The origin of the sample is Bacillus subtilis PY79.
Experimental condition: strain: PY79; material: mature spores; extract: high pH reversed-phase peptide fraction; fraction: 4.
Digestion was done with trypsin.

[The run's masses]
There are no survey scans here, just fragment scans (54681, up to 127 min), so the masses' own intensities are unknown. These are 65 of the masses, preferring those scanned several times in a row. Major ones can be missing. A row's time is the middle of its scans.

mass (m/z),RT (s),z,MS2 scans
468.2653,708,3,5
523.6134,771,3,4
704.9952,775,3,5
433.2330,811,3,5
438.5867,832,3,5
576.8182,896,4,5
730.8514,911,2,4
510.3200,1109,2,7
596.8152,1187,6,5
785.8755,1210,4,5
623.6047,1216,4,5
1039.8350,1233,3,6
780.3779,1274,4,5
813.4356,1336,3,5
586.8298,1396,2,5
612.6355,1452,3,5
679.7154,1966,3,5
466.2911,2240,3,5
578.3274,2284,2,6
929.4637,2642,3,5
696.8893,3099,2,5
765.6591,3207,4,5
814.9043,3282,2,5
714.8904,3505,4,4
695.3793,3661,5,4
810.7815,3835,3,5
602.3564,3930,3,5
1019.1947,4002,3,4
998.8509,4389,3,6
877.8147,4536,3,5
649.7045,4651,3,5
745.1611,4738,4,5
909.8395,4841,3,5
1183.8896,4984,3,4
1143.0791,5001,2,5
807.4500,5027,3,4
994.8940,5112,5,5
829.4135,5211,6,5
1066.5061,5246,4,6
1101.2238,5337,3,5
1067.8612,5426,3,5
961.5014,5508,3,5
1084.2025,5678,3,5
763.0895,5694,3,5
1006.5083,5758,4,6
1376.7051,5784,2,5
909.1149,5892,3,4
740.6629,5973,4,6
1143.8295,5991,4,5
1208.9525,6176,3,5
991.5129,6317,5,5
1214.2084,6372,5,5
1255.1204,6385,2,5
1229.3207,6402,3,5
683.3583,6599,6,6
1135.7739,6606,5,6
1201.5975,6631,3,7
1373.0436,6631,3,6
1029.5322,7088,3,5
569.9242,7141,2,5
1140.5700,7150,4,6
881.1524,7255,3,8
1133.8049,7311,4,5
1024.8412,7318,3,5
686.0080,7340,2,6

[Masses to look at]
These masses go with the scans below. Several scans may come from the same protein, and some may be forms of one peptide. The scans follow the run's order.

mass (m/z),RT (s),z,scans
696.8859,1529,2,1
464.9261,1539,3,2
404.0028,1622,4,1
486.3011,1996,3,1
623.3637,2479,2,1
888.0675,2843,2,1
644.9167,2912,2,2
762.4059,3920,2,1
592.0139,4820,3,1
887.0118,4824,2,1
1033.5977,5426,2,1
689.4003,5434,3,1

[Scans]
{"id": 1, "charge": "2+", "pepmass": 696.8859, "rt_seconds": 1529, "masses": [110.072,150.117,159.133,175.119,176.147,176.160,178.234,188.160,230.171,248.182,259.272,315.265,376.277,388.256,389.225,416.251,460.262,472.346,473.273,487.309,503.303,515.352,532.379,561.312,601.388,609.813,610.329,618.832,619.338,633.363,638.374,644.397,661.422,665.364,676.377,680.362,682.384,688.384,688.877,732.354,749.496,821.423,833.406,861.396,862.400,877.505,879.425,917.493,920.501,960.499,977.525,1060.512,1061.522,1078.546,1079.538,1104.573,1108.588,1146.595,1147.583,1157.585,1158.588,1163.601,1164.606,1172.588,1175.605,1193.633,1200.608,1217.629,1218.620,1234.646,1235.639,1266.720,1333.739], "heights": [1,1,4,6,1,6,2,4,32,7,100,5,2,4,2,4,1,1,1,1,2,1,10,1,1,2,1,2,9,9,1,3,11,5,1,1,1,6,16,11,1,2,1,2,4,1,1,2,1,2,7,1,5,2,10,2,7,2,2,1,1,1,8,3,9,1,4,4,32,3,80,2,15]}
Peptide candidates: {"(+229.16)-WGGSDEK(+229.16)R": "90%"}
Protein: Probable NADH-dependent flavin oxidoreductase YqiG (yqiG, P54524)
Peak annotations: 175.119 [y1], 230.171 [cleaved tag], 388.256 [a1], 416.251 [b1], 473.273 [b2], 515.352 [y2-NH3], 532.379 [y2], 644.397 [y3-NH3], 661.422 [y3], 732.354 [b5], 833.406 [a6], 861.396 [b6], 920.501 [y6], 960.499 [y7-NH3], 977.525 [y7]

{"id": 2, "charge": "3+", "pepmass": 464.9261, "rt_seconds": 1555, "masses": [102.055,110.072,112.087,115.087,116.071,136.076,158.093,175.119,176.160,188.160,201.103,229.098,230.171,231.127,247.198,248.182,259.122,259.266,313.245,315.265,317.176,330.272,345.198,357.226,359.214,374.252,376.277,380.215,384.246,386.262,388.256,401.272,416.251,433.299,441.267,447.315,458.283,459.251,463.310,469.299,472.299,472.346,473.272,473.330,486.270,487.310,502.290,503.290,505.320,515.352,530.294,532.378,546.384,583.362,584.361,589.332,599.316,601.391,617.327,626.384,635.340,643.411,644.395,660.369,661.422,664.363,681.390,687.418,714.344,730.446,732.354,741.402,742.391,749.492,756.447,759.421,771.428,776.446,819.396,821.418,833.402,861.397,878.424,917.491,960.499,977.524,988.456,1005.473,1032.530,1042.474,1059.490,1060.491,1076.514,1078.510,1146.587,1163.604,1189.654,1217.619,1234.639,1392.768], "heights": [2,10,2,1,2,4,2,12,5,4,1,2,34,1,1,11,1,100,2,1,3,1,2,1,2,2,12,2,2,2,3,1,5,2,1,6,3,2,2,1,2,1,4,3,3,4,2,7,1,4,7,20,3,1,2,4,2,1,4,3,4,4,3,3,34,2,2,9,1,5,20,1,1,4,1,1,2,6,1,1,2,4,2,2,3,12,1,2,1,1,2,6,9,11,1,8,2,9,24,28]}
The same neutral mass as scan 1, at another charge and at about the same time. Shared peaks include scan 1's b1, b2, b5, b6, y1, y2, y3 and y7.
Peptide candidates: {"(+229.16)-WGGSDEK(+229.16)R": "99%"}
Protein: Probable NADH-dependent flavin oxidoreductase YqiG (yqiG, P54524)
Peak annotations: 102.055 [imm E], 112.087 [imm R-NH3], 158.093 [y1-NH3], 175.119 [y1], 230.171 [cleaved tag], 380.215 [y4-NH3^2], 388.256 [a1], 416.251 [b1], 459.251 [precursor-NH3^3], 473.272 [b2], 515.352 [y2-NH3], 530.294 [b3], 532.378 [y2], 589.332 [a4], 599.316 [b4-H2O], 617.327 [b4], 643.411 [y3-H2O], 644.395 [y3-NH3], 661.422 [y3], 714.344 [b5-H2O], 732.354 [b5], 759.421 [y4-NH3], 776.446 [y4], 833.402 [a6], 861.397 [b6], 960.499 [y7-NH3], 977.524 [y7], 1392.768 [precursor]

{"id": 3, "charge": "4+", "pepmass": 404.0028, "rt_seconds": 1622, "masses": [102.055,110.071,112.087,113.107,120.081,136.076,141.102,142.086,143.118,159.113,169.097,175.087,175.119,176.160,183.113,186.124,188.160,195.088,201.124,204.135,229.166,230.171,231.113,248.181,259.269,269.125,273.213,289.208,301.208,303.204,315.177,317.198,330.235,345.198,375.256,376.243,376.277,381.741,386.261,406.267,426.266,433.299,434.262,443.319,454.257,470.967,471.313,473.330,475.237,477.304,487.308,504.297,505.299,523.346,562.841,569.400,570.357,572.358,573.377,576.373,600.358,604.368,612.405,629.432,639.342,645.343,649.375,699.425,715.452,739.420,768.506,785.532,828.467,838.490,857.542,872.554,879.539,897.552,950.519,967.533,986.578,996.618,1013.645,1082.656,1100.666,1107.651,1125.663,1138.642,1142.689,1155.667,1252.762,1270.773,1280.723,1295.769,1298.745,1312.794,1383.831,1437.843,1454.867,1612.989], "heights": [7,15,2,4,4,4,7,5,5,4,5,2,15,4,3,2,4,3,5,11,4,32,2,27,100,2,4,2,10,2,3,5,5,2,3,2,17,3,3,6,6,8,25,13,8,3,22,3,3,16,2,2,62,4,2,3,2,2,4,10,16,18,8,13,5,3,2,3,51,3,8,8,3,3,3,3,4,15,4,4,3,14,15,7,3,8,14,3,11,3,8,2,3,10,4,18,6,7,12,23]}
Peptide candidates: {"(+229.16)-AGIEVERPK(+229.16)R": "99%"}
Protein: tRNA pseudouridine synthase B (truB, P32732)
Peak annotations: 102.055 [imm E], 112.087 [imm R-NH3], 175.119 [y1], 230.171 [cleaved tag], 273.213 [a1], 301.208 [b1], 330.235 [a2], 443.319 [a3], 471.313 [b3], 562.841 [y7-H2O^2], 572.358 [a4], 600.358 [b4], 612.405 [y3-NH3], 629.432 [y3], 699.425 [b5], 768.506 [y4-NH3], 785.532 [y4], 828.467 [b6], 897.552 [y5-NH3], 996.618 [y6-NH3], 1013.645 [y6], 1125.663 [y7-NH3], 1142.689 [y7], 1295.769 [y9-NH3], 1312.794 [y9], 1612.989 [precursor]

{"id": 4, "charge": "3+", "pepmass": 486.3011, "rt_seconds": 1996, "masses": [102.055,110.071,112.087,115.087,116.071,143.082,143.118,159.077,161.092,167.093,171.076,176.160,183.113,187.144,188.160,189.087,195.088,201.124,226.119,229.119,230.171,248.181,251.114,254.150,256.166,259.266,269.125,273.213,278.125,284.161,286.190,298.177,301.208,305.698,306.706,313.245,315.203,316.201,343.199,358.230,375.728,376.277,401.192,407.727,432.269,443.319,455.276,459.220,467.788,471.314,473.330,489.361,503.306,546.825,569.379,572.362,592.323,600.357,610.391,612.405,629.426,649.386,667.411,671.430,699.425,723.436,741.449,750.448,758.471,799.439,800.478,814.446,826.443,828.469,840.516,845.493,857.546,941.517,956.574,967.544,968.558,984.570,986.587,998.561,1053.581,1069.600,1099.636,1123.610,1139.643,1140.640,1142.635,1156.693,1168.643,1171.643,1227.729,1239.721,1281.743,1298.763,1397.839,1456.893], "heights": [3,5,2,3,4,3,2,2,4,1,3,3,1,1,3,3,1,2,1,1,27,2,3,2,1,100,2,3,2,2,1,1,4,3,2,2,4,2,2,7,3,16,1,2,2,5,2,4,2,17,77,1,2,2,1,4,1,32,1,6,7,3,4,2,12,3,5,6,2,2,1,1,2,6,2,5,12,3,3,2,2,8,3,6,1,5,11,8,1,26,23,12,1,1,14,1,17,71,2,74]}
Compared with scan 3, this peptide measures about 156.10 Da lighter. The peaks in common include scan 3's b1, b3, b4, b5 and b6. Shifted by that mass: scan 3's y3 to 473.330 (y2 here), y4 to 629.426 (y3 here), y6 to 857.546 (y5 here), y7 to 986.587 (y6 here), y9 to 1156.693 (y8 here).
Peptide candidates: {"(+229.16)-AGIEVERPK(+229.16)": "99%"}
Protein: tRNA pseudouridine synthase B (truB, P32732)
Peak annotations: 102.055 [imm E], 112.087 [imm R-NH3], 230.171 [cleaved tag], 273.213 [a1], 301.208 [b1], 306.706 [y3-NH3^2], 358.230 [b2], 376.277 [y1], 443.319 [a3], 471.314 [b3], 473.330 [y2], 572.362 [a4], 600.357 [b4], 612.405 [y3-NH3], 629.426 [y3], 671.430 [a5], 699.425 [b5], 741.449 [y4-NH3], 758.471 [y4], 800.478 [a6], 828.469 [b6], 840.516 [y5-NH3], 857.546 [y5], 956.574 [a7], 967.544 [b7-NH3], 984.570 [b7], 986.587 [y6], 1156.693 [y8], 1456.893 [precursor]

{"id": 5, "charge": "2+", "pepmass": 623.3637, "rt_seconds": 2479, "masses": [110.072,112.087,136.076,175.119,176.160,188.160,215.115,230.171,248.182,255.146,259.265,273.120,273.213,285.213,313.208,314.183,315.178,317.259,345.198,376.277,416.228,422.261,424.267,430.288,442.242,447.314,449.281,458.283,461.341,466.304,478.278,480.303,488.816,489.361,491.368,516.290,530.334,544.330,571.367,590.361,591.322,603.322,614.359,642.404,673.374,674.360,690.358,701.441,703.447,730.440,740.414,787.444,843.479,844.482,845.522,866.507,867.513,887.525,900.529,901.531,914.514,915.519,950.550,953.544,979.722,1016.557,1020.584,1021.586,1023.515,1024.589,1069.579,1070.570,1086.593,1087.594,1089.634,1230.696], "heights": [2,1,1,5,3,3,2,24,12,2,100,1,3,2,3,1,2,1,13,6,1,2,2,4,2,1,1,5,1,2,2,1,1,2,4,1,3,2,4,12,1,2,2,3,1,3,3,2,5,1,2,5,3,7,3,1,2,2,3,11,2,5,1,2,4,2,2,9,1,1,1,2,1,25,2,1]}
Peptide candidates: {"(+229.16)-DILASGGAVGR via the M+1 peak": "99%"}
Protein: Endoribonuclease YloC (yloC, O34441)
Peak annotations: 112.087 [imm R-NH3], 175.119 [y1], 215.115 [y2-NH3], 230.171 [cleaved tag], 314.183 [y3-NH3], 345.198 [b1], 430.288 [a2], 442.242 [y5-NH3], 458.283 [b2], 516.290 [y6], 571.367 [b3], 603.322 [y7], 642.404 [b4], 674.360 [y8], 787.444 [y9], 843.479 [b7], 844.482 [b7+i], 900.529 [y10], 901.531 [y10+i], 914.514 [b8], 915.519 [b8+i]

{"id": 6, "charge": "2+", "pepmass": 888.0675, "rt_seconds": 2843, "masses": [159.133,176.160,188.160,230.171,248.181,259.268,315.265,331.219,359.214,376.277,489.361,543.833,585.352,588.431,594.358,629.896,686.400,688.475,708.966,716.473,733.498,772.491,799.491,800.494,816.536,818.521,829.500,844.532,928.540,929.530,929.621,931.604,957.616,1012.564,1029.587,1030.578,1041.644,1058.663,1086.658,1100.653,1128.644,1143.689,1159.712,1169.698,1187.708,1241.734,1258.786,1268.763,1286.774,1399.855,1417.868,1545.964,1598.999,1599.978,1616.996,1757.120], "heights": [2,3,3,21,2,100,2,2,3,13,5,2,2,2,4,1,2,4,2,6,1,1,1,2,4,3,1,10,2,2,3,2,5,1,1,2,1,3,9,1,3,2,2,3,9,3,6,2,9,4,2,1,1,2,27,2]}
Peptide candidates: {"(+229.16)-EK(+229.16)QIETVIK(+229.16)": "99%"}
Protein: Probable NADH-dependent flavin oxidoreductase YqiG (yqiG, P54524)
Peak annotations: 230.171 [cleaved tag], 331.219 [a1], 359.214 [b1], 376.277 [y1], 489.361 [y2], 543.833 [b5^2], 585.352 [b6-H2O^2], 588.431 [y3], 594.358 [b6^2], 688.475 [a2], 708.966 [y8^2], 716.473 [b2], 816.536 [a3], 818.521 [y5], 844.532 [b3], 929.621 [a4], 931.604 [y6], 957.616 [b4], 1058.663 [a5], 1086.658 [b5], 1159.712 [a6], 1169.698 [b6-H2O], 1187.708 [b6], 1258.786 [a7], 1268.763 [b7-H2O], 1286.774 [b7], 1399.855 [b8]

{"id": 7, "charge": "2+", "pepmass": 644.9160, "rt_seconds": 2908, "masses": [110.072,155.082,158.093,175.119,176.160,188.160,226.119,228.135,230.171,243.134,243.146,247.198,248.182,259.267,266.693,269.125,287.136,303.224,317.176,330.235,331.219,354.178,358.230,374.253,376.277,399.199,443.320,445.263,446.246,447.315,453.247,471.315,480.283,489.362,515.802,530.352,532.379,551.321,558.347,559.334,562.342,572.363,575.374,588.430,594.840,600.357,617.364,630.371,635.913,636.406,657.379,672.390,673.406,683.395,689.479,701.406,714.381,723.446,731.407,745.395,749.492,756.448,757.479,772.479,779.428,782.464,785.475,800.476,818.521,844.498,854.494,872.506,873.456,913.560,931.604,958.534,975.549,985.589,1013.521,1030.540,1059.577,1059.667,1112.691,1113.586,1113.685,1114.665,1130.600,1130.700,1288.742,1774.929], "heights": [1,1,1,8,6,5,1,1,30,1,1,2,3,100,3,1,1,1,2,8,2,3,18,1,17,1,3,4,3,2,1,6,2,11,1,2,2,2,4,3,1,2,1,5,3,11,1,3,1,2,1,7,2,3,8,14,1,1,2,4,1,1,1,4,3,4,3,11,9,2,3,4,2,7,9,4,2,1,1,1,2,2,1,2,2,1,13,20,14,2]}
Relative to scan 6, the neutral mass is about 486.30 Da lighter. Recurring here: scan 6's y1, y2, y3, y5 and y6. Moved by the same mass: that scan's b3 to 358.230 (b1 here), b4 to 471.315 (b2 here), b5 to 600.357 (b3 here), b6 to 701.406 (b4 here), b7 to 800.476 (b5 here).
Peptide candidates: {"(+229.16)-QIETVIK(+229.16)": "99%"}
Protein: Probable NADH-dependent flavin oxidoreductase YqiG (yqiG, P54524)
Peak annotations: 230.171 [cleaved tag], 330.235 [a1], 358.230 [b1], 376.277 [y1], 443.320 [a2], 471.315 [b2], 489.362 [y2], 572.363 [a3], 588.430 [y3], 600.357 [b3], 635.913 [precursor-H2O^2], 636.406 [precursor-NH3^2], 673.406 [a4], 683.395 [b4-H2O], 689.479 [y4], 701.406 [b4], 772.479 [a5], 782.464 [b5-H2O], 800.476 [b5], 818.521 [y5], 913.560 [b6], 931.604 [y6]

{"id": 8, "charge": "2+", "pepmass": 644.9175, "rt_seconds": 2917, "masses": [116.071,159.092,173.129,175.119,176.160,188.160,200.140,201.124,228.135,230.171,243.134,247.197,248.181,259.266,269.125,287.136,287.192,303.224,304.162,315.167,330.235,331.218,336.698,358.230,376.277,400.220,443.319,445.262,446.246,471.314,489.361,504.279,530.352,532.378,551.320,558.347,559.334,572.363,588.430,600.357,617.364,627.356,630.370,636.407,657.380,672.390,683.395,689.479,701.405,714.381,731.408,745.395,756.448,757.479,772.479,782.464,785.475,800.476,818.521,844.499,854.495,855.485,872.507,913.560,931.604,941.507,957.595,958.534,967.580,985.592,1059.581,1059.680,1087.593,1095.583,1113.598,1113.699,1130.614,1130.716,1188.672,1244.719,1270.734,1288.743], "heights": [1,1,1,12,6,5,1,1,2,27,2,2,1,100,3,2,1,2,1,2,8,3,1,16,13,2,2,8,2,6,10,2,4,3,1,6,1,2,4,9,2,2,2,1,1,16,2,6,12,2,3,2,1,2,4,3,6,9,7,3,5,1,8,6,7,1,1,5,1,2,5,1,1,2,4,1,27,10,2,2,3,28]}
The same precursor as scan 7 and at about the same time. Shared peaks include scan 7's b5, b6, y1, y2, y3, y4, y5 and y6.
Peptide candidates: {"(+229.16)-QIETVIK(+229.16)": "99%"}
Protein: Probable NADH-dependent flavin oxidoreductase YqiG (yqiG, P54524)
Peak annotations: 230.171 [cleaved tag], 330.235 [a1], 358.230 [b1], 376.277 [y1], 443.319 [a2], 471.314 [b2], 489.361 [y2], 572.363 [a3], 588.430 [y3], 600.357 [b3], 636.407 [precursor-NH3^2], 683.395 [b4-H2O], 689.479 [y4], 701.405 [b4], 772.479 [a5], 782.464 [b5-H2O], 800.476 [b5], 818.521 [y5], 913.560 [b6], 931.604 [y6]

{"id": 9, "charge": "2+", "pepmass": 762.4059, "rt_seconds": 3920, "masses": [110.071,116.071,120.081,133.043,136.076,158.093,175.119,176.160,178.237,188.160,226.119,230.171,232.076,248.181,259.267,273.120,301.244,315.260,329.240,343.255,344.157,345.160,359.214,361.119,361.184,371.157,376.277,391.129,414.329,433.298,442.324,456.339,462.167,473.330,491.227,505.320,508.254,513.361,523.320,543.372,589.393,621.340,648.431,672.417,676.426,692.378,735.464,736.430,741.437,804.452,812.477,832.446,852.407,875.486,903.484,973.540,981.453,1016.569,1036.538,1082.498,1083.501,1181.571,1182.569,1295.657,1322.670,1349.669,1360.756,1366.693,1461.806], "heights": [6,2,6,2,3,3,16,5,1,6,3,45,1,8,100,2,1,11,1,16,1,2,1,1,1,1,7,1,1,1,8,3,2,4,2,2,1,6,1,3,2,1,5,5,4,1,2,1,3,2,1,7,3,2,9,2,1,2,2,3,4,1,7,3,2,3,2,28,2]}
Peptide candidates: {"(+229.16)-LVTEC(+57.02)AIFADR": "99%"}
Protein: Endoribonuclease YloC (yloC, O34441)
Peak annotations: 120.081 [imm F], 133.043 [imm C(cam)], 158.093 [y1-NH3], 175.119 [y1], 230.171 [cleaved tag], 273.120 [y2-NH3], 315.260 [a1], 343.255 [b1], 344.157 [y3-NH3], 345.160 [C(+57.02)AI internal], 361.119 [EC(+57.02)A internal], 361.184 [y3], 391.129 [TEC(+57.02) internal], 414.329 [a2], 442.324 [b2], 462.167 [TEC(+57.02)A internal], 491.227 [y8^2], 508.254 [y4], 543.372 [b3], 621.340 [y5], 672.417 [b4], 692.378 [y6], 804.452 [a5], 832.446 [b5], 852.407 [y7], 875.486 [a6], 903.484 [b6], 981.453 [y8], 1016.569 [b7], 1082.498 [y9], 1083.501 [y9+i], 1181.571 [y10]

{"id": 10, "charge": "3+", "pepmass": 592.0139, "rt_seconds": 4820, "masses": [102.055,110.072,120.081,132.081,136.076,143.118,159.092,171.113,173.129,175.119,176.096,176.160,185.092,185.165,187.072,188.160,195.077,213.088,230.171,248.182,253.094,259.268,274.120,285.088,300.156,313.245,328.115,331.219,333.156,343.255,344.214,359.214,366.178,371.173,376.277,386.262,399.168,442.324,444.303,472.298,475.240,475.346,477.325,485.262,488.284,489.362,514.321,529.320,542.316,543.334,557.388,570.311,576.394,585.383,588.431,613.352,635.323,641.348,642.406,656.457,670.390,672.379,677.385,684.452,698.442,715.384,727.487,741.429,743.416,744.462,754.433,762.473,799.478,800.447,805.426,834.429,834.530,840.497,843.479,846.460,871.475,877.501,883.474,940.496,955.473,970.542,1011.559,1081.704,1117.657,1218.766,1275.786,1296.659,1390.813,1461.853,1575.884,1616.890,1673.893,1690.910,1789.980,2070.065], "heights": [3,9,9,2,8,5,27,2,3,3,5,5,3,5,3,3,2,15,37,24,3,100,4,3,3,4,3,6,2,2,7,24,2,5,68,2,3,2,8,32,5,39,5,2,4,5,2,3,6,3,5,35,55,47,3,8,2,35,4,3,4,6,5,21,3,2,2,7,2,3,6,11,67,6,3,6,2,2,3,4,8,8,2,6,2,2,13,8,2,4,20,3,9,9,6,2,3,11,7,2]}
Peptide candidates: {"(+229.16)-EILVDPDWTVK(+229.16) via the M+1 peak": "99%"}
Protein: Probable NADH-dependent flavin oxidoreductase YqiG (yqiG, P54524) (or a close relative)
Peak annotations: 102.055 [imm E], 159.092 [imm W], 185.092 [DP-CO internal], 213.088 [DP internal], 230.171 [cleaved tag], 328.115 [DPD internal], 331.219 [a1], 359.214 [b1], 376.277 [y1], 399.168 [PDW internal], 444.303 [a2], 472.298 [b2], 475.346 [y2], 557.388 [a3], 576.394 [y3], 585.383 [b3], 656.457 [a4], 684.452 [b4], 744.462 [y4-H2O], 762.473 [y4], 799.478 [b5], 877.501 [y5], 1011.559 [b7]

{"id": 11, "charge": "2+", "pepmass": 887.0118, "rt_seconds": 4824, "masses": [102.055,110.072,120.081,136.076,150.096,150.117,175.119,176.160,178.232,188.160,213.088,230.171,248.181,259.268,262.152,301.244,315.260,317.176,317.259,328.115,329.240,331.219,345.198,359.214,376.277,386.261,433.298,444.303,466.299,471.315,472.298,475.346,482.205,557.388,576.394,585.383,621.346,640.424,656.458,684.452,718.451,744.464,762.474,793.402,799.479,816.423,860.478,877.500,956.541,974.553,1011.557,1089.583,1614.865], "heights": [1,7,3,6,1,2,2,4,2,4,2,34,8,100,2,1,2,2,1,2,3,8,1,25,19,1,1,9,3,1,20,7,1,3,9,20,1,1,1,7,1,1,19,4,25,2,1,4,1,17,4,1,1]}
Peptide candidates: {"(+229.16)-EILVDPDWTVK(+229.16)": "99%"}
Protein: Probable NADH-dependent flavin oxidoreductase YqiG (yqiG, P54524) (or a close relative)
Peak annotations: 102.055 [imm E], 213.088 [DP internal], 230.171 [cleaved tag], 328.115 [DPD internal], 331.219 [a1], 359.214 [b1], 376.277 [y1], 444.303 [a2], 472.298 [b2], 475.346 [y2], 557.388 [a3], 576.394 [y3], 585.383 [b3], 656.458 [a4], 684.452 [b4], 744.464 [y4-H2O], 762.474 [y4], 799.479 [b5], 860.478 [y5-NH3], 877.500 [y5], 956.541 [y6-H2O], 974.553 [y6], 1011.557 [b7], 1089.583 [y7]

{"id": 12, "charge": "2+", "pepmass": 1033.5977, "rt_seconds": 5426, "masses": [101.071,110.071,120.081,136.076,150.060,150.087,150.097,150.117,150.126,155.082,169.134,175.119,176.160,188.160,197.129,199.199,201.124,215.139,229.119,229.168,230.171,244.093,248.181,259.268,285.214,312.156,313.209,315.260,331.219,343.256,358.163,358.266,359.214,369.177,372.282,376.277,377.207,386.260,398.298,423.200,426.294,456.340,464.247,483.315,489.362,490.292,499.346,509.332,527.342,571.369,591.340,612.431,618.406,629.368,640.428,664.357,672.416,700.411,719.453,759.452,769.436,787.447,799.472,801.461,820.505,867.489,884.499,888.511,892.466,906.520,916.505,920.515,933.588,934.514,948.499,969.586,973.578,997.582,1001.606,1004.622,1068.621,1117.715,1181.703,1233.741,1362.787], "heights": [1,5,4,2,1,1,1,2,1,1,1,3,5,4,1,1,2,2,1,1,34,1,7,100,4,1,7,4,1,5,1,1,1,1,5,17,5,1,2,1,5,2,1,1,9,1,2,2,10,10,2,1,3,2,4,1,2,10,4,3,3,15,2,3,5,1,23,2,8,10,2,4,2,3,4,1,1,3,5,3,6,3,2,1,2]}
Peptide candidates: {"(+229.16)-M(+15.99)ITIEDIALTTEIK(+229.16) via the M+1 peak": "90%"}
Protein: tRNA pseudouridine synthase B (truB, P32732)
Peak annotations: 230.171 [cleaved tag], 358.266 [y1-H2O], 376.277 [y1], 377.207 [b1], 426.294 [b2-CH4SO], 489.362 [y2], 490.292 [b2], 527.342 [b3-CH4SO], 591.340 [b3], 618.406 [y3], 640.428 [b4-CH4SO], 719.453 [y4], 820.505 [y5], 884.499 [b6-CH4SO], 933.588 [y6], 948.499 [b6], 997.582 [b7-CH4SO], 1004.622 [y7], 1068.621 [b8-CH4SO], 1117.715 [y8], 1181.703 [b9-CH4SO]

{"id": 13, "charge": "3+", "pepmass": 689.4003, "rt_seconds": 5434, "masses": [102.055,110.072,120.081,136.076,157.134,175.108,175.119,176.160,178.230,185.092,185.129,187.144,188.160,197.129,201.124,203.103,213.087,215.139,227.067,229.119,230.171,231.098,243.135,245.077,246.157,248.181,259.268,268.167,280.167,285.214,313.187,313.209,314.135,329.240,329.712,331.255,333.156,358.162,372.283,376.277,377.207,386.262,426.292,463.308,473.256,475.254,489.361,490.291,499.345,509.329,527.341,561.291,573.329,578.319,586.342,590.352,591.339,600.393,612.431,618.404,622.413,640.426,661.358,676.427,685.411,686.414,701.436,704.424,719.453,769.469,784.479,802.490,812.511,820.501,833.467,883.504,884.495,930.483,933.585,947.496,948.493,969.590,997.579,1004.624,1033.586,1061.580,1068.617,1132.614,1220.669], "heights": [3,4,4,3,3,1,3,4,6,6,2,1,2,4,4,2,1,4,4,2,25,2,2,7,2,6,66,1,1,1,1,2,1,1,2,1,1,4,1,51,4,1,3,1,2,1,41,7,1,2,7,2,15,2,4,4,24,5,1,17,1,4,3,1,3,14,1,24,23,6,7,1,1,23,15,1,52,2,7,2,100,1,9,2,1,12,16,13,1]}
Peptide candidates: {"(+229.16)-M(+15.99)ITIEDIALTTEIK(+229.16) via the M+1 peak": "99%"}
Protein: tRNA pseudouridine synthase B (truB, P32732)
Peak annotations: 102.055 [imm E], 157.134 [IA-CO internal], 175.108 [TT-CO internal], 185.092 [TT-H2O internal], 185.129 [IA internal], 187.144 [IT-CO internal], 197.129 [IT-H2O internal], 201.124 [DI-CO internal], 203.103 [TT internal], 213.087 [TE-H2O internal], 215.139 [IT internal], 227.067 [ED-H2O internal], 229.119 [DI internal], 230.171 [cleaved tag], 231.098 [TE internal], 243.135 [IE internal], 245.077 [ED internal], 358.162 [IED internal], 376.277 [y1], 377.207 [b1], 426.292 [b2-CH4SO], 489.361 [y2], 490.291 [b2], 527.341 [b3-CH4SO], 573.329 [b3-H2O], 591.339 [b3], 600.393 [y3-H2O], 618.404 [y3], 640.426 [b4-CH4SO], 676.427 [a4], 686.414 [b4-H2O], 701.436 [y4-H2O], 704.424 [b4], 719.453 [y4], 769.469 [b5-CH4SO], 802.490 [y5-H2O], 820.501 [y5], 833.467 [b5], 884.495 [b6-CH4SO], 930.483 [b6-H2O], 933.585 [y6], 948.493 [b6], 997.579 [b7-CH4SO], 1004.624 [y7], 1033.586 [a7], 1061.580 [b7], 1068.617 [b8-CH4SO], 1132.614 [b8]

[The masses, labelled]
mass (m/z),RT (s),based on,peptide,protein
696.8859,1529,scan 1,(+229.16)-WGGSDEK(+229.16)R,yqiG
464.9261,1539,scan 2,(+229.16)-WGGSDEK(+229.16)R,yqiG
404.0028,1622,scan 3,(+229.16)-AGIEVERPK(+229.16)R,truB
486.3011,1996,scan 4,(+229.16)-AGIEVERPK(+229.16),truB
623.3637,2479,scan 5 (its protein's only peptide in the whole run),(+229.16)-DILASGGAVGR via the M+1 peak,yloC (rests on one peptide)
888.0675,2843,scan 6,(+229.16)-EK(+229.16)QIETVIK(+229.16),yqiG
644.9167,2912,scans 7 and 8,(+229.16)-QIETVIK(+229.16),yqiG
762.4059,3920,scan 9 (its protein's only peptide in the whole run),(+229.16)-LVTEC(+57.02)AIFADR,yloC (rests on one peptide)
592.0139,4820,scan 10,(+229.16)-EILVDPDWTVK(+229.16) via the M+1 peak,yqiG (or a close relative)
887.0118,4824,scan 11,(+229.16)-EILVDPDWTVK(+229.16),yqiG (or a close relative)
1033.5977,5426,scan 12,(+229.16)-M(+15.99)ITIEDIALTTEIK(+229.16) via the M+1 peak,truB
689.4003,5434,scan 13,(+229.16)-M(+15.99)ITIEDIALTTEIK(+229.16) via the M+1 peak,truB

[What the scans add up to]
- Scans 1, 2, 6, 7, 8, 10 and 11: 4 peptides of Probable NADH-dependent flavin oxidoreductase YqiG (yqiG, P54524). These scans cover residues 191-198, 320-330 and 336-344 of its 372 residues. 1 of the peptides could also come from a close relative.
- Scans 3, 4, 12 and 13: 3 peptides of tRNA pseudouridine synthase B (truB, P32732). These scans cover residues 135-158 of its 309 residues.
- Scans 5 and 9: 2 peptides of Endoribonuclease YloC (yloC, O34441). These scans cover residues 205-215 and 234-244 of its 291 residues.